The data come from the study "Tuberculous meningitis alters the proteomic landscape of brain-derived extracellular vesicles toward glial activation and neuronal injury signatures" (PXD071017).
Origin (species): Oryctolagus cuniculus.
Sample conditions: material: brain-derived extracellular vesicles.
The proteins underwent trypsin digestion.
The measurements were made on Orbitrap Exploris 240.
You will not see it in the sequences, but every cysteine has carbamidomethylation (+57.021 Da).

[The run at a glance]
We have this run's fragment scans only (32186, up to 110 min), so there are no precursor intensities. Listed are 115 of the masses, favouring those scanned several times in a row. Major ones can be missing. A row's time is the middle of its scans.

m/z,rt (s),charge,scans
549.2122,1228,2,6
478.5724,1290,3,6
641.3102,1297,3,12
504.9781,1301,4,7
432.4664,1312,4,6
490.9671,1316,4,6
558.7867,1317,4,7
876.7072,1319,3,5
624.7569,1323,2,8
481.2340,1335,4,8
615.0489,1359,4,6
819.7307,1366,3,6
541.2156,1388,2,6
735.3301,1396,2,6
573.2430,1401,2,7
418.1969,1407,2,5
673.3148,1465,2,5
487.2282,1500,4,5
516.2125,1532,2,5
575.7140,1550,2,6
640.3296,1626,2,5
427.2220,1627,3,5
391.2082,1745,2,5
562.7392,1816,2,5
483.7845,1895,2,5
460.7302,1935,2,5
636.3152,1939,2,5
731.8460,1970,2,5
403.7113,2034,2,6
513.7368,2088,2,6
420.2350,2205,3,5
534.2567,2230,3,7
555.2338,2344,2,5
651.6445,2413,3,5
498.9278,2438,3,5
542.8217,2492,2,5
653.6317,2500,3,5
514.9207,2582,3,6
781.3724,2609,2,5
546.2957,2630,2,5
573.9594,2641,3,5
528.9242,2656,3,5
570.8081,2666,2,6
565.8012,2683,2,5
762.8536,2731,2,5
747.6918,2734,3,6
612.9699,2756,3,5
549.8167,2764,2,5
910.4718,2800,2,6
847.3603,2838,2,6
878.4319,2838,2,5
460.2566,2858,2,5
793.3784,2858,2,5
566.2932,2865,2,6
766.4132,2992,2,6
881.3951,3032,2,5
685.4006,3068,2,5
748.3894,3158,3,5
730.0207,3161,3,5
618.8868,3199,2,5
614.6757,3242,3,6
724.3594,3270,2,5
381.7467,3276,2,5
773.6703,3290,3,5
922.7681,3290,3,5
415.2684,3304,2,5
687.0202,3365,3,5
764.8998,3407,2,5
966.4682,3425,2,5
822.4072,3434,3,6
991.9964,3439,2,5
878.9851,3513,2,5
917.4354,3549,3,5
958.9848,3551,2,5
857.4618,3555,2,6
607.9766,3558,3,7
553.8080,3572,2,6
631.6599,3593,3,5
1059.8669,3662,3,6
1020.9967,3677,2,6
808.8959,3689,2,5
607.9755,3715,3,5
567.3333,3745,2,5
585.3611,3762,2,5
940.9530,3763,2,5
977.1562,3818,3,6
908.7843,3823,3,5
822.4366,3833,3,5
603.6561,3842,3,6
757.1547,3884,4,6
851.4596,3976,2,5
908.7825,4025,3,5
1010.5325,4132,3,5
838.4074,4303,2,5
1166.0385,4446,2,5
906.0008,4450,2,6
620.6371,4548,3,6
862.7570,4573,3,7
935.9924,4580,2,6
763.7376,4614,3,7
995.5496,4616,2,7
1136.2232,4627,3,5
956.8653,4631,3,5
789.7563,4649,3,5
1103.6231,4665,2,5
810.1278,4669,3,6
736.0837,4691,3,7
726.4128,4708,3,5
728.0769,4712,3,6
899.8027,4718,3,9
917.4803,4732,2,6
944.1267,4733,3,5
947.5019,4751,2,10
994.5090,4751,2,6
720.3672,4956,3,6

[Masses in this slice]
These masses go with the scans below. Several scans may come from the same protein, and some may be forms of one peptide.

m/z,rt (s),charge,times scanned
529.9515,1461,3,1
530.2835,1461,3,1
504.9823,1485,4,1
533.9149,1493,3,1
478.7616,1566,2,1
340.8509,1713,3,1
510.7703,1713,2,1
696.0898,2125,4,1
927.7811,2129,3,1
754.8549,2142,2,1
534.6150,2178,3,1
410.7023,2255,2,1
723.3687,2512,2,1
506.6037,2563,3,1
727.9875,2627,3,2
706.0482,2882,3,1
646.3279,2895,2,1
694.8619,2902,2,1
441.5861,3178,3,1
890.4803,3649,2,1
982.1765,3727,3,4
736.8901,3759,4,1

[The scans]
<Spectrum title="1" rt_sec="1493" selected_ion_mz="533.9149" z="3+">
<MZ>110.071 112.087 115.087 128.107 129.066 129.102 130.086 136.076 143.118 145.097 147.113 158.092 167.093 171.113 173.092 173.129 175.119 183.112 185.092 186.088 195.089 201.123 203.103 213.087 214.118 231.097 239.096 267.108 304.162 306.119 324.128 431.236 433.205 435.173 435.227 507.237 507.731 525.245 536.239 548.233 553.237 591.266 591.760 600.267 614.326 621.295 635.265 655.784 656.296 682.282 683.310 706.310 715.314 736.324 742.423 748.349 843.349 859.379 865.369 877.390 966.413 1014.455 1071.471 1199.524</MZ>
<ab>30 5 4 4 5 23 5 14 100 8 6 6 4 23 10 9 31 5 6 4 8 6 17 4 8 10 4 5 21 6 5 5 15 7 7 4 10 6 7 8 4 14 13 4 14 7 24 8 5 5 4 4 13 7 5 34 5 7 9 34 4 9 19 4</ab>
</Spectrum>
Peak assignments: none made
What it could be: none found

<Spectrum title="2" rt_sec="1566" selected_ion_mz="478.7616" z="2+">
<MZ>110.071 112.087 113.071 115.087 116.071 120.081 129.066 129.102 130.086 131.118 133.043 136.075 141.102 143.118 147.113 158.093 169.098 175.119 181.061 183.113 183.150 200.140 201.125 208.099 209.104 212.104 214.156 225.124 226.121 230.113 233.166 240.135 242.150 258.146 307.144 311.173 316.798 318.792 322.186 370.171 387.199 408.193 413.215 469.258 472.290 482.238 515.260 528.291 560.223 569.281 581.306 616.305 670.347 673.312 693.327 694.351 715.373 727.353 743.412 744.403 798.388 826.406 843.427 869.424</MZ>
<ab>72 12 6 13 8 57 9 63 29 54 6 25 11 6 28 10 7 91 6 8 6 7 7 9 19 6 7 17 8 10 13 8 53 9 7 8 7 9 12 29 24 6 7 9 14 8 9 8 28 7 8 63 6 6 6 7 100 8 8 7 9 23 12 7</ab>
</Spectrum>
Peak assignments: [(175.119, "y1 +R"), (387.199, "y3 +PD"), (515.260, "y4 +Q"), (616.305, "y5 +T"), (715.373, "y6 +V"), (843.427, "y7 +Q"), (242.150, "b2 +LQ"), (158.093, "y1-NH3"), (370.171, "y3-NH3"), (826.406, "y7-NH3"), (413.215, "y7-H2O++"), (225.124, "b2-NH3"), (214.156, "a2"), (112.087, "R-NH3 immonium")]
What it could be:
#1 LQVTQPDR (confidence 99%)
From: Tyrosine-protein phosphatase non-receptor type substrate 1 (G1U0I5)

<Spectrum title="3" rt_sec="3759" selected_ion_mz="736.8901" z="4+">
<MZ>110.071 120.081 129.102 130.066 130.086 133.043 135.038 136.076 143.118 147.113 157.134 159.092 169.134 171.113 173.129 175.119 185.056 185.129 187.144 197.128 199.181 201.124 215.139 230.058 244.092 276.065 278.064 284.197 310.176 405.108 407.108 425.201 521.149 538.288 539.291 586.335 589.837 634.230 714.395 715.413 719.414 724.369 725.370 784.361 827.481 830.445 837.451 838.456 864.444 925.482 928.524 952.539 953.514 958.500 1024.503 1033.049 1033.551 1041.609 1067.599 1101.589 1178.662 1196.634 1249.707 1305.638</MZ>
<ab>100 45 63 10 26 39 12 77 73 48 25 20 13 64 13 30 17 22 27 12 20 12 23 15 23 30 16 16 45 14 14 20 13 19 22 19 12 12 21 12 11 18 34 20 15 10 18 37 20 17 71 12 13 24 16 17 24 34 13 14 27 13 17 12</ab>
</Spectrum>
Peak assignments: [(175.119, "y1 +R"), (586.335, "y6"), (714.395, "y7 +Q"), (827.481, "y8 +L"), (928.524, "y9 +T"), (1041.609, "y10 +I"), (1178.662, "y11 +H"), (589.837, "y11++"), (1249.707, "y12 +A"), (1033.049, "y19++"), (1101.589, "y20++ +H"), (925.482, "y26+++"), (171.113, "b2 +VA"), (284.197, "b3 +L"), (143.118, "a2"), (110.071, "H immonium"), (133.043, "C(cam) immonium"), (1033.551, "y19++ 13C")]
What it could be:
#1 VALASSDVHSQVICEVAHITLQGGSPLR (confidence 90%)
From: Tyrosine-protein phosphatase non-receptor type substrate 1 (G1U0I5)

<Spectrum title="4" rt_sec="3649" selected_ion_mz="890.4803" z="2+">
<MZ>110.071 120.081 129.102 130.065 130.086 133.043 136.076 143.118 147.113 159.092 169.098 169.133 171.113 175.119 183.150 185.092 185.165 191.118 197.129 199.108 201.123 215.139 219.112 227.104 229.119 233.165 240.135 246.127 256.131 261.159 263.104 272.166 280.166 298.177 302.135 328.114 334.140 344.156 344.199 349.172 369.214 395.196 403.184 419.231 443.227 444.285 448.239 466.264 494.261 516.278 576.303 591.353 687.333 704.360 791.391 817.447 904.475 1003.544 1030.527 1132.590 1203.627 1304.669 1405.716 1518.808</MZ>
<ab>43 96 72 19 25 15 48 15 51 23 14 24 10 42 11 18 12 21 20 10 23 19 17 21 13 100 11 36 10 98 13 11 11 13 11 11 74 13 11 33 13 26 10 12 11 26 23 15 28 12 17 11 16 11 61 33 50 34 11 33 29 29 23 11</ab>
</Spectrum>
Peak assignments: none made
What it could be: unidentified
A peptide near this m/z would explain some peaks: IFLTTAEVISQQVSDK [z=2] - y1 147.113, b2 261.159, y3 349.172, y4 448.239, y5 576.303, y6 704.360, y7 791.391, y8 904.475, y9 1003.544, y10 1132.590, y11 1203.627, y12 1304.669, y13 1405.716, y14 1518.808

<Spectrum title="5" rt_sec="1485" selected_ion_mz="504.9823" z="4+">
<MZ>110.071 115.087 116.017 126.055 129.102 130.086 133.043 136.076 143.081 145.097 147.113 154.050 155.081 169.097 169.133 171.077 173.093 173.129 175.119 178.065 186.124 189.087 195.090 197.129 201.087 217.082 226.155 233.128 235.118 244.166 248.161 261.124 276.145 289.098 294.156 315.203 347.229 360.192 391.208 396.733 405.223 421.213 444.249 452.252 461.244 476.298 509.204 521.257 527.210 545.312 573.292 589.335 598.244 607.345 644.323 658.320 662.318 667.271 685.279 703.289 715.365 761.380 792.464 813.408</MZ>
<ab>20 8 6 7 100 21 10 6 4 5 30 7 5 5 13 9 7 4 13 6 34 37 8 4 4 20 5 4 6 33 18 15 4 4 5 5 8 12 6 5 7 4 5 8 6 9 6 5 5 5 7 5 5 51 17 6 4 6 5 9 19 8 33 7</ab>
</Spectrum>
Peak assignments: [(147.113, "y1 +K"), (521.257, "y5"), (658.320, "y6 +H"), (289.098, "b2 +CQ"), (129.102, "y1-H2O"), (130.086, "y1-NH3"), (186.124, "y2-H2O"), (133.043, "a1"), (110.071, "H immonium")]
What it could be:
#1 CQEPCKDTVQIHDTTGK (confidence 90%)
From: Fibrinogen gamma chain (FGG, A0A5F9CEA5)

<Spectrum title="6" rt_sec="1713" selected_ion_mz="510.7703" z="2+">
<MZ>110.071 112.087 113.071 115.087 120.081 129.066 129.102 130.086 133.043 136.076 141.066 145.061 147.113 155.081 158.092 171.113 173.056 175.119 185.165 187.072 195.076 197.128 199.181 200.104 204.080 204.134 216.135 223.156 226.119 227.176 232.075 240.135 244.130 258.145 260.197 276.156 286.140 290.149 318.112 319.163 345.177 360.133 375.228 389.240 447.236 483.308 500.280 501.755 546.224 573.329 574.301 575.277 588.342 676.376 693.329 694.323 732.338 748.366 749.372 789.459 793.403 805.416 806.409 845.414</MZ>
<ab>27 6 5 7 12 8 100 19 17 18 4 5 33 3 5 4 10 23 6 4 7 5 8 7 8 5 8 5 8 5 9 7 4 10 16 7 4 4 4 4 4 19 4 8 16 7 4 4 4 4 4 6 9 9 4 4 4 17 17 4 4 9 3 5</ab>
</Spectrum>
Peak assignments: [(147.113, "y1 +K"), (260.197, "y2 +I"), (375.228, "y3 +D"), (676.376, "y6 +GMI"), (805.416, "y7 +E"), (216.135, "b2 +SK"), (345.177, "b3 +E"), (129.102, "y1-H2O"), (130.086, "y1-NH3")]
What it could be:
#1 SKEGMIDIK (confidence 90%)
From: RAB6B, member RAS oncogene family (RAB6B, A0A5F9DRI8)

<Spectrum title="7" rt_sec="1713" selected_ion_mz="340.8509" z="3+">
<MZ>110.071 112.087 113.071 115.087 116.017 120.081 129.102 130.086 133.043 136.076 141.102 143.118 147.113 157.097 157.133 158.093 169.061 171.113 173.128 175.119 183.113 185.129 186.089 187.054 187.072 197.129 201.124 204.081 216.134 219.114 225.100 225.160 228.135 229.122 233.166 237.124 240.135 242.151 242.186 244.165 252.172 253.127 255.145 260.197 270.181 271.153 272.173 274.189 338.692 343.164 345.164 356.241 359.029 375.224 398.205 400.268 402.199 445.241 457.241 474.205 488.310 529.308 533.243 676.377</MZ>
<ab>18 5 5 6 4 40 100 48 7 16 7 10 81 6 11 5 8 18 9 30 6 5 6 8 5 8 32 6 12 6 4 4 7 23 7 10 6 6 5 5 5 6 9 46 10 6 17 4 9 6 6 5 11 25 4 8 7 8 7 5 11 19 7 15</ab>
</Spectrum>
Same neutral mass as scan 6, at another charge and at about the same time. Recurring here: that scan's b2, y1, y2, y3 and y6.
Peak assignments: [(147.113, "y1 +K"), (260.197, "y2 +I"), (375.224, "y3 +D"), (488.310, "y4 +I"), (676.377, "y6 +GM"), (338.692, "y6++"), (216.134, "b2 +SK"), (402.199, "b4 +EG"), (533.243, "b5 +M"), (129.102, "y1-H2O"), (130.086, "y1-NH3"), (242.186, "y2-H2O")]
What it could be:
#1 SKEGMIDIK (confidence 99%)
From: RAB6B, member RAS oncogene family (RAB6B, A0A5F9DRI8)

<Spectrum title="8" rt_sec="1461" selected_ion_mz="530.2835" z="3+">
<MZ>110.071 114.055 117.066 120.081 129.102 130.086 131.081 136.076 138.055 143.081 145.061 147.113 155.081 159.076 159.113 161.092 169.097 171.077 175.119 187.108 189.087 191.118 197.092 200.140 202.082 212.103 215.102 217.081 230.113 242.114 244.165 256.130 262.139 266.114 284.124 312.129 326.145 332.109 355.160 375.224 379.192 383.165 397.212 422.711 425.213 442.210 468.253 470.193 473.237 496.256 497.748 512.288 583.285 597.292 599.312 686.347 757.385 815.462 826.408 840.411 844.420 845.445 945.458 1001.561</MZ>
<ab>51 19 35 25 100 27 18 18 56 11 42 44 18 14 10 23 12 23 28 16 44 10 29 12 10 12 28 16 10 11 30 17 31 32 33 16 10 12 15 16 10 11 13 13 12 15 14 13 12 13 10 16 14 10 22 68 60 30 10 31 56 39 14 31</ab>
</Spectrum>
Peak assignments: [(147.113, "y1 +K"), (244.165, "y2 +P"), (815.462, "y8"), (1001.561, "y10 +SV"), (145.061, "b2 +SG"), (202.082, "b3 +G"), (129.102, "y1-H2O"), (130.086, "y1-NH3"), (117.066, "a2")]
What it could be:
#1 SGGGTQVSVSAKPSTPK at M+1 (confidence 90%)
From: Tyrosine-protein phosphatase non-receptor type substrate 1 (G1U0I5)

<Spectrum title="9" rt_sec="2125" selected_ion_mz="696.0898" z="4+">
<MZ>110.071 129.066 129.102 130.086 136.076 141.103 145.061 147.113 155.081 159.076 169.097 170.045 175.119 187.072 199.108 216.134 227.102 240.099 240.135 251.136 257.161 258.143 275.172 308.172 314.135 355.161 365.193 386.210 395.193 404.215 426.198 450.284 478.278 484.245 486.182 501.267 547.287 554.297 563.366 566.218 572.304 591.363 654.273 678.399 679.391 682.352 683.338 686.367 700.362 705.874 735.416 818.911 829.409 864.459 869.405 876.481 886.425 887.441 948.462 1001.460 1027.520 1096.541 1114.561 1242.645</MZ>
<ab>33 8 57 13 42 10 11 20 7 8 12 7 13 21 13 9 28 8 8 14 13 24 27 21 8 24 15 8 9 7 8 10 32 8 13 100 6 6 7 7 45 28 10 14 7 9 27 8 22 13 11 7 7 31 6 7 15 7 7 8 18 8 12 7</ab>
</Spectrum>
Peak assignments: [(147.113, "y1 +K"), (275.172, "y2 +Q"), (404.215, "y3 +E"), (501.267, "y4 +P"), (251.136, "y4++"), (572.304, "y5 +A"), (700.362, "y6 +Q"), (829.409, "y7 +E"), (886.425, "y8 +G"), (1001.460, "y9 +D"), (308.172, "b3 +LGH"), (365.193, "b4 +G"), (478.278, "b5 +L"), (591.363, "b6 +L"), (678.399, "b7 +S"), (735.416, "b8 +G"), (864.459, "b9 +E"), (1027.520, "b10 +Y"), (1114.561, "b11 +S"), (1242.645, "b12 +K"), (705.874, "b14++ +PA"), (948.462, "b19++"), (129.102, "y1-H2O"), (130.086, "y1-NH3"), (257.161, "y2-H2O"), (258.143, "y2-NH3"), (484.245, "y4-NH3"), (554.297, "y5-H2O"), (682.352, "y6-H2O"), (683.338, "y6-NH3"), (869.405, "y8-NH3"), (1096.541, "b11-H2O"), (450.284, "a5"), (563.366, "a6"), (141.103, "internal PA-CO"), (145.061, "internal SG"), (159.076, "internal GE-CO"), (169.097, "internal PA"), (187.072, "internal GE"), (199.108, "internal PE-CO"), (216.134, "internal SK"), (227.102, "internal PE"), (314.135, "internal PES"), (355.161, "internal PEQ"), (395.193, "internal PAPE"), (426.198, "internal EQAP"), (486.182, "internal PESGD"), (110.071, "H immonium"), (136.076, "Y immonium")]
What it could be:
#1 LGHGLLSGEYSKPAPESGDGEQAPEQK (confidence 99%)
From: Ubiquitin carboxyl-terminal hydrolase (USP5, G1SK00)

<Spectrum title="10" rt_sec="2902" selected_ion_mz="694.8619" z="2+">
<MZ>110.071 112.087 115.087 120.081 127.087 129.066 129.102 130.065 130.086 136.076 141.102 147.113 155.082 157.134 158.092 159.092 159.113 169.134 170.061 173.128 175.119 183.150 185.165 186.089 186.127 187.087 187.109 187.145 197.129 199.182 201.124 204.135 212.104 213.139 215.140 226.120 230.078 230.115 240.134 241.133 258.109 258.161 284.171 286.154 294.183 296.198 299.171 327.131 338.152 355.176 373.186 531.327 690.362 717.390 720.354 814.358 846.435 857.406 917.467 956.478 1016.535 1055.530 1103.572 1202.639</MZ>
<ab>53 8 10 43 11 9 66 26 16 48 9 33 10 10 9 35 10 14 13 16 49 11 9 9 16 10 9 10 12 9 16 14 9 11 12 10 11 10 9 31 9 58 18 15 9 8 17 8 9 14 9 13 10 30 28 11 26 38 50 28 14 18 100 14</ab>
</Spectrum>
Peak assignments: [(175.119, "y1 +R"), (531.327, "y5"), (717.390, "y7 +GE"), (846.435, "y8 +E"), (917.467, "y9 +A"), (1016.535, "y10 +V"), (1103.572, "y11 +S"), (1202.639, "y12 +V"), (286.154, "b2 +WV"), (373.186, "b3 +S"), (158.092, "y1-NH3"), (355.176, "b3-H2O"), (258.161, "a2"), (258.109, "internal AEG"), (112.087, "R-NH3 immonium"), (159.092, "W immonium")]
What it could be:
#1 WVSVAEGEAATLR (confidence 99%)
From: Tyrosine-protein phosphatase non-receptor type substrate 1 (G1U0I5)

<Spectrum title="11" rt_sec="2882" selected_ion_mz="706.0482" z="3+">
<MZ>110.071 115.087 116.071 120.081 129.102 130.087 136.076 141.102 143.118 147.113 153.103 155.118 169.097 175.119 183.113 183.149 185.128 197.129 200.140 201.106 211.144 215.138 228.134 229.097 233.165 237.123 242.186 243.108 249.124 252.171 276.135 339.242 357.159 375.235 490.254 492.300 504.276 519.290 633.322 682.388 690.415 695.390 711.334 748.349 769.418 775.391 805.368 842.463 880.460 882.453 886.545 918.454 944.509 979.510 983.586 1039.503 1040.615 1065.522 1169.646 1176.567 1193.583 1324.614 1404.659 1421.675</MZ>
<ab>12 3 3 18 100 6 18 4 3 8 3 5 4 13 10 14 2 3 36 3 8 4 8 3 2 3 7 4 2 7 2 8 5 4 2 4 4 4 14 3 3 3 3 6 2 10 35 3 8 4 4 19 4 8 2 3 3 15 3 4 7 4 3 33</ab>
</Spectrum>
Peak assignments: none made
What it could be: unknown
A peptide near this m/z would explain some peaks: NLKPIKPMQFLGDEETVR [z=3] - y1 175.119, b2 228.134, y3 375.235, y4 504.276, y5 633.322, y6 748.349, y7 805.368, y8 918.454, y9 1065.522, y10 1193.583, y11 1324.614, y12 1421.675

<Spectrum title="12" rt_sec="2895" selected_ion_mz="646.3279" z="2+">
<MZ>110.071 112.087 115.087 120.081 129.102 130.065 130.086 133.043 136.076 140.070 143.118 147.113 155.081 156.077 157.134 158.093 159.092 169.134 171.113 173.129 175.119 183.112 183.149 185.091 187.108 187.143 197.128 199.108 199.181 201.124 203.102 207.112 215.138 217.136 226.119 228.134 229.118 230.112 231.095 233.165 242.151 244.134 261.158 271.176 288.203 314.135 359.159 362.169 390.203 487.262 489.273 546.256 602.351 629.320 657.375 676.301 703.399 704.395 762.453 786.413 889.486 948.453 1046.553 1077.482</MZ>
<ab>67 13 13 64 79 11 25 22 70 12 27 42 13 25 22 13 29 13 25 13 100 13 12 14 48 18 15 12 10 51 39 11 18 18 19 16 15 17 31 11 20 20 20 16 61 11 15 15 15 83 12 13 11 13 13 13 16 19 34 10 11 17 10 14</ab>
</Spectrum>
Peak assignments: [(147.113, "y1 +K"), (261.158, "y2 +N"), (390.203, "y3 +E"), (489.273, "y4 +V"), (602.351, "y5 +L"), (703.399, "y6 +T"), (889.486, "y7 +W"), (231.095, "b2 +TE"), (129.102, "y1-H2O"), (130.086, "y1-NH3"), (244.134, "y2-NH3"), (314.135, "b3-H2O"), (203.102, "a2"), (159.092, "W immonium")]
What it could be:
#1 TETAWTLVENK (confidence 99%)
From: Tyrosine-protein phosphatase non-receptor type substrate 1 (G1U0I5)

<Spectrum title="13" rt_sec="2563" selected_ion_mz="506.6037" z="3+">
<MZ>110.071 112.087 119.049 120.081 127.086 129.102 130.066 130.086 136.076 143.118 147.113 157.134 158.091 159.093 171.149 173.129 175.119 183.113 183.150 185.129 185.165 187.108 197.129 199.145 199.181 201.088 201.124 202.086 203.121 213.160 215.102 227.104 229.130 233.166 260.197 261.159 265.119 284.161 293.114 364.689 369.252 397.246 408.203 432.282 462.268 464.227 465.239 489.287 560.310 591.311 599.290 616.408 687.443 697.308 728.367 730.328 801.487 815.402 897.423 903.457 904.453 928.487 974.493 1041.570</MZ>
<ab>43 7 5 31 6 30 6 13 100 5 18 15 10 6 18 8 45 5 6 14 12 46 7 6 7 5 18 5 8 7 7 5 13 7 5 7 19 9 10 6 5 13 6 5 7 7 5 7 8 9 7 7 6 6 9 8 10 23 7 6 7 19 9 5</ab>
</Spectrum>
Peak assignments: [(175.119, "y1 +R"), (462.268, "y4 +SSI"), (591.311, "y5 +E"), (728.367, "y6 +H"), (364.689, "y6++"), (815.402, "y7 +S"), (408.203, "y7++"), (928.487, "y8 +L"), (1041.570, "y9 +I"), (293.114, "b2 +YE"), (158.091, "y1-NH3"), (265.119, "a2"), (110.071, "H immonium"), (112.087, "R-NH3 immonium"), (136.076, "Y immonium")]
What it could be:
#1 YEALILSHESSIR (confidence 99%)
From: Fibrinogen gamma chain (FGG, A0A5F9CEA5)

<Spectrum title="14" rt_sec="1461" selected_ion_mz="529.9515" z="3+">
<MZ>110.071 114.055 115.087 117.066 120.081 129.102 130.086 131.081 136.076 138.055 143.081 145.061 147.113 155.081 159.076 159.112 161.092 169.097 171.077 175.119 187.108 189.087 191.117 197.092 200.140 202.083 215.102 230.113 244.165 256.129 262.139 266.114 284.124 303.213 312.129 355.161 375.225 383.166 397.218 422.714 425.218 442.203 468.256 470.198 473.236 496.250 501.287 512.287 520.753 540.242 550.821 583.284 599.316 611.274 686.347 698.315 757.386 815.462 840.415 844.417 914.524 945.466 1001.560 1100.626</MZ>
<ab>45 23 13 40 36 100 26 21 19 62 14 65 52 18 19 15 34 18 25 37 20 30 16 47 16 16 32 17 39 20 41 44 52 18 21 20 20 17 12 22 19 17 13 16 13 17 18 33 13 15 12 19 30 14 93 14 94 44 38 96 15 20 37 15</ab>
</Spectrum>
Peak assignments: [(147.113, "y1 +K"), (244.165, "y2 +P"), (815.462, "y8"), (914.524, "y9 +V"), (1001.560, "y10 +S"), (501.287, "y10++"), (1100.626, "y11 +V"), (550.821, "y11++"), (145.061, "b2 +SG"), (202.083, "b3 +G"), (129.102, "y1-H2O"), (130.086, "y1-NH3"), (470.198, "b6-H2O"), (117.066, "a2")]
What it could be:
#1 SGGGTQVSVSAKPSTPK (confidence 99%)
From: Tyrosine-protein phosphatase non-receptor type substrate 1 (G1U0I5)

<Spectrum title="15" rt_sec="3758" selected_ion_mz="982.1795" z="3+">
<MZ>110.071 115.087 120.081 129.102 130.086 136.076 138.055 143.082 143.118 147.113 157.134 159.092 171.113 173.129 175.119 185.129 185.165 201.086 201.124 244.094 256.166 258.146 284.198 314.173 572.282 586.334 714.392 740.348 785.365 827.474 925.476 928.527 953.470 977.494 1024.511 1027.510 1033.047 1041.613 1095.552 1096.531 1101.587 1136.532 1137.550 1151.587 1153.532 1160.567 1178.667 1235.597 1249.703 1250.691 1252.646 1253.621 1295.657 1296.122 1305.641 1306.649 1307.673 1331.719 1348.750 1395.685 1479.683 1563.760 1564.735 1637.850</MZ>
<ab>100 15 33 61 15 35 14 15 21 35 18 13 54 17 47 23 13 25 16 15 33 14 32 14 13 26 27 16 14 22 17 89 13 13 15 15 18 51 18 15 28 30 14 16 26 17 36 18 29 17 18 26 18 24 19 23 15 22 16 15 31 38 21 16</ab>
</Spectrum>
Same neutral mass as scan 3, at another charge and at about the same time. The peaks in common include that scan's y8, y9, y10, y11, y12, y19++, y20++ and y26+++.
Peak assignments: [(175.119, "y1 +R"), (586.334, "y6"), (714.392, "y7 +Q"), (827.474, "y8 +L"), (928.527, "y9 +T"), (1041.613, "y10 +I"), (1178.667, "y11 +H"), (1249.703, "y12 +A"), (1637.850, "y15 +CEV"), (1033.047, "y19++"), (1101.587, "y20++ +H"), (1295.657, "y24++"), (925.476, "y26+++ +LA"), (171.113, "b2 +VA"), (284.198, "b3 +L"), (1095.552, "b11"), (143.118, "a2"), (157.134, "internal AL-CO"), (185.129, "internal AL"), (256.166, "internal ALA"), (110.071, "H immonium")]
What it could be:
#1 VALASSDVHSQVICEVAHITLQGGSPLR (confidence 99%)
From: Tyrosine-protein phosphatase non-receptor type substrate 1 (G1U0I5)

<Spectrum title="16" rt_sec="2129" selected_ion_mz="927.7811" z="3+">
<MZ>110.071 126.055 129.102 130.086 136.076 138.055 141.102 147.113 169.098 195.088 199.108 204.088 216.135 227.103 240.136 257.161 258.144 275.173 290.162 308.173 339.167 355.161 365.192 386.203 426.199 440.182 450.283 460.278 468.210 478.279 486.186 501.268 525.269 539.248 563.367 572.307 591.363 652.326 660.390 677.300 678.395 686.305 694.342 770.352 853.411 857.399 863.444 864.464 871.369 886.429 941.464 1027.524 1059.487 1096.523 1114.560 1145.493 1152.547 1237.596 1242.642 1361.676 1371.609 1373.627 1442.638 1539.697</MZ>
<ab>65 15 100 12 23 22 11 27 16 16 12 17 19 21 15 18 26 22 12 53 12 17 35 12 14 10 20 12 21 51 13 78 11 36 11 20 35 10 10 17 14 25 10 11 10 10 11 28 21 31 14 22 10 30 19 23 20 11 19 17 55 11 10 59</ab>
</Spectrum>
Same neutral mass as scan 9, in a different charge state and at about the same time. The peaks in common include that scan's b10, b11, b12, y1, y2, y4, y5 and y8.
Peak assignments: [(147.113, "y1 +K"), (275.173, "y2 +Q"), (501.268, "y4 +PE"), (572.307, "y5 +A"), (886.429, "y8 +GEQ"), (1371.609, "y13"), (686.305, "y13++"), (1442.638, "y14 +A"), (1539.697, "y15 +P"), (770.352, "y15++"), (1152.547, "y22++"), (1237.596, "y24++ +GL"), (308.173, "b3 +LGH"), (365.192, "b4 +G"), (478.279, "b5 +L"), (591.363, "b6 +L"), (678.395, "b7 +S"), (864.464, "b9 +GE"), (1027.524, "b10 +Y"), (1114.560, "b11 +S"), (1242.642, "b12 +K"), (129.102, "y1-H2O"), (130.086, "y1-NH3"), (257.161, "y2-H2O"), (258.144, "y2-NH3"), (386.203, "y3-H2O"), (677.300, "y13-H2O++"), (290.162, "b3-H2O"), (660.390, "b7-H2O"), (450.283, "a5"), (563.367, "a6"), (141.102, "internal PA-CO"), (169.098, "internal PA"), (195.088, "internal GH"), (199.108, "internal PE-CO"), (216.135, "internal SK"), (227.103, "internal PE"), (355.161, "internal PEQ"), (426.199, "internal EQAP"), (486.186, "internal PESGD"), (539.248, "internal PAPESG"), (110.071, "H immonium"), (136.076, "Y immonium")]
What it could be:
#1 LGHGLLSGEYSKPAPESGDGEQAPEQK (confidence 99%)
From: Ubiquitin carboxyl-terminal hydrolase (USP5, G1SK00)

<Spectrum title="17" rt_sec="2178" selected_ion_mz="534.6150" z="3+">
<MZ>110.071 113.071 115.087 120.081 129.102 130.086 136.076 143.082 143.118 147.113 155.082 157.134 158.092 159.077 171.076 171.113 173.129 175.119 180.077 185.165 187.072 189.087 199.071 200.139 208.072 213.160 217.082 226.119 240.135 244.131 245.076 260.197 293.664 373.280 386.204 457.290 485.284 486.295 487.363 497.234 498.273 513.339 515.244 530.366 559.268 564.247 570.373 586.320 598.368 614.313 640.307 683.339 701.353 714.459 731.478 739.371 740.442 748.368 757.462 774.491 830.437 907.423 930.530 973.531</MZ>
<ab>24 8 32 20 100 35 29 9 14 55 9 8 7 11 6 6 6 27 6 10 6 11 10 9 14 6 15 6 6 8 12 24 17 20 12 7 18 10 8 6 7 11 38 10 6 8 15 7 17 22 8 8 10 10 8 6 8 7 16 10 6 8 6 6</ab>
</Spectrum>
Peak assignments: [(147.113, "y1 +K"), (907.423, "y8"), (485.284, "b5"), (598.368, "b6 +L"), (129.102, "y1-H2O"), (130.086, "y1-NH3"), (386.204, "y3-H2O"), (701.353, "y6-H2O"), (120.081, "b2-NH3++"), (457.290, "a5"), (570.373, "a6")]
What it could be:
#1 RVASALPGMESVQEK (confidence 90%)
From: RAB6B, member RAS oncogene family (RAB6B, A0A5F9DRI8)

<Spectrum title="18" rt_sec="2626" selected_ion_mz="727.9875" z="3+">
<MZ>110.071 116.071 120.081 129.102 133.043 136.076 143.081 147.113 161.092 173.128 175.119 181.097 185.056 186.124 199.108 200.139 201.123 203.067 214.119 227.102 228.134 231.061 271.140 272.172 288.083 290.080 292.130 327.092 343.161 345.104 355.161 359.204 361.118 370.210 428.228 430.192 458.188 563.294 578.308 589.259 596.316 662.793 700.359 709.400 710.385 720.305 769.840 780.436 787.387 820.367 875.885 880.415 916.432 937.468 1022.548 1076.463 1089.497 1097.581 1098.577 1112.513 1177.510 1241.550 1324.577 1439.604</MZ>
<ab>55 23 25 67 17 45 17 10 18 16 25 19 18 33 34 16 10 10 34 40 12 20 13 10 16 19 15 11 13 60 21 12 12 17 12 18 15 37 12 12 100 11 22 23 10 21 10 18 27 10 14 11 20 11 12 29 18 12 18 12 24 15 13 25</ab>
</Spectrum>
Peak assignments: [(175.119, "y1 +R"), (272.172, "y2 +P"), (359.204, "y3 +S"), (563.294, "y5 +GF"), (700.359, "y6 +H"), (787.387, "y7 +S"), (916.432, "y8 +E"), (1076.463, "y9 +C"), (1177.510, "y10 +T"), (589.259, "y10++"), (1324.577, "y11 +F"), (662.793, "y11++"), (1439.604, "y12 +D"), (720.305, "y12++"), (769.840, "y13++ +V"), (820.367, "y14++ +T"), (875.885, "y15-NH3++"), (161.092, "a2"), (292.130, "internal GFS"), (355.161, "internal PEQ"), (110.071, "H immonium"), (120.081, "F immonium"), (133.043, "C(cam) immonium")]
What it could be:
#1 STPEQTVDFTCESHGFSPR (confidence 99%)
From: Tyrosine-protein phosphatase non-receptor type substrate 1 (G1U0I5)
Likely also present: DDGGIVICEAQNQALPAGHSK [z=3] - y1 147.113, b2 231.061, b3 288.083, b4 345.104, y4 428.228, b5 458.188, y6 596.316, y7 709.400, y8 780.436

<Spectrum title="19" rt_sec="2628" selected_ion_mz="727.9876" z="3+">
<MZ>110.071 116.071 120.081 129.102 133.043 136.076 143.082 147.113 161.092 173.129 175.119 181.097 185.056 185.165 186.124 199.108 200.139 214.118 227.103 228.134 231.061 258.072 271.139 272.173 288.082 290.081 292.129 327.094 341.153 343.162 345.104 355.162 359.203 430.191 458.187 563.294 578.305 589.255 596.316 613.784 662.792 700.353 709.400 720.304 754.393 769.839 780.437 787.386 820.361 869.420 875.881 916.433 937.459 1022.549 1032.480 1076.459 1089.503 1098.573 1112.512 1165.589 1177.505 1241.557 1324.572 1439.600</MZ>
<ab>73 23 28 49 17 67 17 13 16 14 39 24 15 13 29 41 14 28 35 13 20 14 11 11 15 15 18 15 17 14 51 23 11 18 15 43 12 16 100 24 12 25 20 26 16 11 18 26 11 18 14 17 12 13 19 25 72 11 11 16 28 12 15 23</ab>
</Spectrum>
Same precursor as scan 18 and at about the same time. Recurring here: scan 18's y10, y10++, y11, y11++, y12, y12++, y13++ and y14++.
Peak assignments: [(175.119, "y1 +R"), (272.173, "y2 +P"), (359.203, "y3 +S"), (563.294, "y5 +GF"), (700.353, "y6 +H"), (787.386, "y7 +S"), (916.433, "y8 +E"), (1076.459, "y9 +C"), (1177.505, "y10 +T"), (589.255, "y10++"), (1324.572, "y11 +F"), (662.792, "y11++"), (1439.600, "y12 +D"), (720.304, "y12++"), (769.839, "y13++ +V"), (820.361, "y14++ +T"), (875.881, "y15-NH3++"), (161.092, "a2"), (292.129, "internal GFS"), (355.162, "internal PEQ"), (110.071, "H immonium"), (120.081, "F immonium"), (133.043, "C(cam) immonium")]
What it could be:
#1 STPEQTVDFTCESHGFSPR (confidence 99%)
From: Tyrosine-protein phosphatase non-receptor type substrate 1 (G1U0I5)
Likely also present: DDGGIVICEAQNQALPAGHSK [z=3] - y1 147.113, b2 231.061, b3 288.082, b4 345.104, b5 458.187, y6 596.316, y7 709.400, y8 780.437

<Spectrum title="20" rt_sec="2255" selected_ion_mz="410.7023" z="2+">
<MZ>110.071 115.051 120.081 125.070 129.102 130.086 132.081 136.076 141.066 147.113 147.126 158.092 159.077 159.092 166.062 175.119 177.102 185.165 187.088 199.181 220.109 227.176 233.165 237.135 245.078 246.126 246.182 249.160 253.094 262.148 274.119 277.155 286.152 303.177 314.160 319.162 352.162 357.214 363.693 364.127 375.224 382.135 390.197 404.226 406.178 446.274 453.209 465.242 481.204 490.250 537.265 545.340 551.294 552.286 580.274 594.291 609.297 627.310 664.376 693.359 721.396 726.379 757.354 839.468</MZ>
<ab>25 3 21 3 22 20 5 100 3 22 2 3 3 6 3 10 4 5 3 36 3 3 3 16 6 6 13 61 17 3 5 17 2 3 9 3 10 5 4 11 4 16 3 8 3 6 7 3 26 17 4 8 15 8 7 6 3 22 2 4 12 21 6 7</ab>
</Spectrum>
Peak assignments: [(147.113, "y1 +K"), (319.162, "y3 +GD"), (390.197, "y4 +A"), (537.265, "y5 +F"), (129.102, "y1-H2O"), (130.086, "y1-NH3"), (187.088, "y4-NH3++"), (120.081, "F immonium"), (159.092, "W immonium")]
What it could be:
#1 PWFAGDK (confidence 70%)
Likely also present: IIYIVHDEVK [z=3] - b2 227.176, y2 246.182, y3 375.224, y4 490.250, y5 627.310, y6 726.379

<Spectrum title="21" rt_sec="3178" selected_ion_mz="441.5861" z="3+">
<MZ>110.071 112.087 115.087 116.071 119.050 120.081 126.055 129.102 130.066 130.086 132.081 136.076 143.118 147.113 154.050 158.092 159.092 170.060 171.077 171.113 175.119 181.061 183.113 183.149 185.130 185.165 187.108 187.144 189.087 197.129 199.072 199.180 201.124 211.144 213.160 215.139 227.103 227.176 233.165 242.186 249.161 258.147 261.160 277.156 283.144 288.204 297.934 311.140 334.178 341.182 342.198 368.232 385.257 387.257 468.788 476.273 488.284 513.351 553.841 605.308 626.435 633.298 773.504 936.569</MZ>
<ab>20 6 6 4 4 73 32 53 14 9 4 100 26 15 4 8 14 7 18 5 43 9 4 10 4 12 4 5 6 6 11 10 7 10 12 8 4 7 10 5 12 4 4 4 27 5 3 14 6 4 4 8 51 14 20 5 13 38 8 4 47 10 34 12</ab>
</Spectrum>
Peak assignments: [(175.119, "y1 +R"), (288.204, "y2 +L"), (385.257, "y3 +P"), (513.351, "y4 +K"), (626.435, "y5 +L"), (773.504, "y6 +F"), (387.257, "y6++"), (936.569, "y7 +Y"), (468.788, "y7++"), (553.841, "y9++ +GL"), (158.092, "y1-NH3"), (368.232, "y3-NH3"), (199.072, "b2-H2O"), (189.087, "a2"), (143.118, "internal GL-CO"), (171.113, "internal GL"), (183.149, "internal PL-CO"), (211.144, "internal PL"), (233.165, "internal FL-CO"), (242.186, "internal LK"), (249.161, "internal LY-CO"), (258.147, "internal SGL"), (261.160, "internal FL"), (277.156, "internal LY"), (283.144, "internal YF-CO"), (311.140, "internal YF"), (334.178, "internal GLY"), (112.087, "R-NH3 immonium"), (120.081, "F immonium"), (136.076, "Y immonium")]
What it could be:
#1 ESGLYFLKPLR (confidence 99%)
From: Fibrinogen gamma chain (FGG, A0A5F9CEA5)

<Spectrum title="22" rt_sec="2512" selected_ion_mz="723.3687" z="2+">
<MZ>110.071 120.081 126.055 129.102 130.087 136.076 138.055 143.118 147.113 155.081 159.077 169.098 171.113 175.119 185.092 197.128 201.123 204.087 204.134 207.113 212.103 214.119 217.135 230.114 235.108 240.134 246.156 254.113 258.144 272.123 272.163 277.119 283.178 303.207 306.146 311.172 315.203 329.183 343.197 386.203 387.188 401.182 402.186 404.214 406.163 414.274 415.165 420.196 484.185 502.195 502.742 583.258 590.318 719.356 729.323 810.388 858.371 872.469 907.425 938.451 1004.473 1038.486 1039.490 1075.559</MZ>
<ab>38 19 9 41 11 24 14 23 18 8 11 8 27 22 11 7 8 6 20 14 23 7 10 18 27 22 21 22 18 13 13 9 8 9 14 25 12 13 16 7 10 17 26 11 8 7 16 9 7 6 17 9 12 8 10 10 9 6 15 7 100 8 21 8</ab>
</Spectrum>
Against scan 17, the neutral mass is about 156.10 Da lighter. Shared peaks include scan 17's y1 and y8. Moved by the same mass: scan 17's b5 to 329.183 (b4 here).
Peak assignments: [(147.113, "y1 +K"), (404.214, "y3 +QE"), (590.318, "y5 +SV"), (719.356, "y6 +E"), (907.425, "y8 +GM"), (1004.473, "y9 +P"), (502.742, "y9++"), (171.113, "b2 +VA"), (258.144, "b3 +S"), (329.183, "b4 +A"), (129.102, "y1-H2O"), (130.087, "y1-NH3"), (386.203, "y3-H2O"), (387.188, "y3-NH3"), (240.134, "b3-H2O"), (311.172, "b4-H2O"), (143.118, "a2"), (212.103, "internal ASA-H2O"), (230.114, "internal ASA"), (272.163, "internal SAL"), (343.197, "internal ASAL"), (415.165, "internal PGME"), (502.195, "internal PGMES")]
What it could be:
#1 VASALPGMESVQEK (confidence 99%)
From: RAB6B, member RAS oncogene family (RAB6B, A0A5F9DRI8)

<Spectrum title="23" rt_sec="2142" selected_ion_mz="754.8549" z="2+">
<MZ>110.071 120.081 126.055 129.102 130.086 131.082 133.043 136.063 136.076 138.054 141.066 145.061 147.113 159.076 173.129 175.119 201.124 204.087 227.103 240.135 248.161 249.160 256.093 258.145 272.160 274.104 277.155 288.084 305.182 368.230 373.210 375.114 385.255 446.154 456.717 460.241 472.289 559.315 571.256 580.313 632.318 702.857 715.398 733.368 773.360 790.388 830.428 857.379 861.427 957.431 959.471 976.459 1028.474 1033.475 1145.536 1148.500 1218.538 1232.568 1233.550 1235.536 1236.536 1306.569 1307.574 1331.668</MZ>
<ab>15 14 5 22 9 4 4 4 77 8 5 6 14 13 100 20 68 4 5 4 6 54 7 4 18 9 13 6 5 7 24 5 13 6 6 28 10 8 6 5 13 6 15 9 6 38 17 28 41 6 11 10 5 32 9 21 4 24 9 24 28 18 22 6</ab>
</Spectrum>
Peak assignments: none made
What it could be: no peptide assigned

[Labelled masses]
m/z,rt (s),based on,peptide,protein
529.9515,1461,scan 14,SGGGTQVSVSAKPSTPK,Tyrosine-protein phosphatase non-receptor type substrate 1 (G1U0I5)
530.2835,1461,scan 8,SGGGTQVSVSAKPSTPK at M+1,Tyrosine-protein phosphatase non-receptor type substrate 1 (G1U0I5)
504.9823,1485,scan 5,CQEPCKDTVQIHDTTGK,FGG
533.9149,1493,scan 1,not assigned,-
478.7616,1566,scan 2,LQVTQPDR,Tyrosine-protein phosphatase non-receptor type substrate 1 (G1U0I5)
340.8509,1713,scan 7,SKEGMIDIK,RAB6B
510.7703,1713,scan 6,SKEGMIDIK,RAB6B
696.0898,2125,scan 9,LGHGLLSGEYSKPAPESGDGEQAPEQK,USP5
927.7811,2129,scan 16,LGHGLLSGEYSKPAPESGDGEQAPEQK,USP5
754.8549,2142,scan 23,not assigned,-
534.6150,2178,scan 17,RVASALPGMESVQEK,RAB6B
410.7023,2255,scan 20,PWFAGDK (uncertain),-
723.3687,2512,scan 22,VASALPGMESVQEK,RAB6B
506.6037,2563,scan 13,YEALILSHESSIR,FGG
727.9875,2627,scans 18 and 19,STPEQTVDFTCESHGFSPR,Tyrosine-protein phosphatase non-receptor type substrate 1 (G1U0I5)
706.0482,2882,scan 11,not assigned,-
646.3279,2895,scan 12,TETAWTLVENK,Tyrosine-protein phosphatase non-receptor type substrate 1 (G1U0I5)
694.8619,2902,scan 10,WVSVAEGEAATLR,Tyrosine-protein phosphatase non-receptor type substrate 1 (G1U0I5)
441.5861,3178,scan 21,ESGLYFLKPLR,FGG
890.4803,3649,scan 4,not assigned,-
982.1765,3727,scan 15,VALASSDVHSQVICEVAHITLQGGSPLR,Tyrosine-protein phosphatase non-receptor type substrate 1 (G1U0I5)
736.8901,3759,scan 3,VALASSDVHSQVICEVAHITLQGGSPLR,Tyrosine-protein phosphatase non-receptor type substrate 1 (G1U0I5)

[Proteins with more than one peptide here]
- Scans 2, 3, 8, 10, 12, 14, 15, 18 and 19: 6 peptides of Tyrosine-protein phosphatase non-receptor type substrate 1 (G1U0I5). These scans cover residues 89-109, 191-207, 215-233, 270-297 and 352-362 of its 563 residues.
- Scans 5, 13 and 21: 3 peptides of Fibrinogen gamma chain (FGG, A0A5F9CEA5). These scans cover residues 122-134, 161-177 and 189-199 of its 450 residues.
- Scans 6, 7, 17 and 22: 3 peptides of RAB6B, member RAS oncogene family (RAB6B, A0A5F9DRI8). These scans cover residues 208-231 of its 247 residues.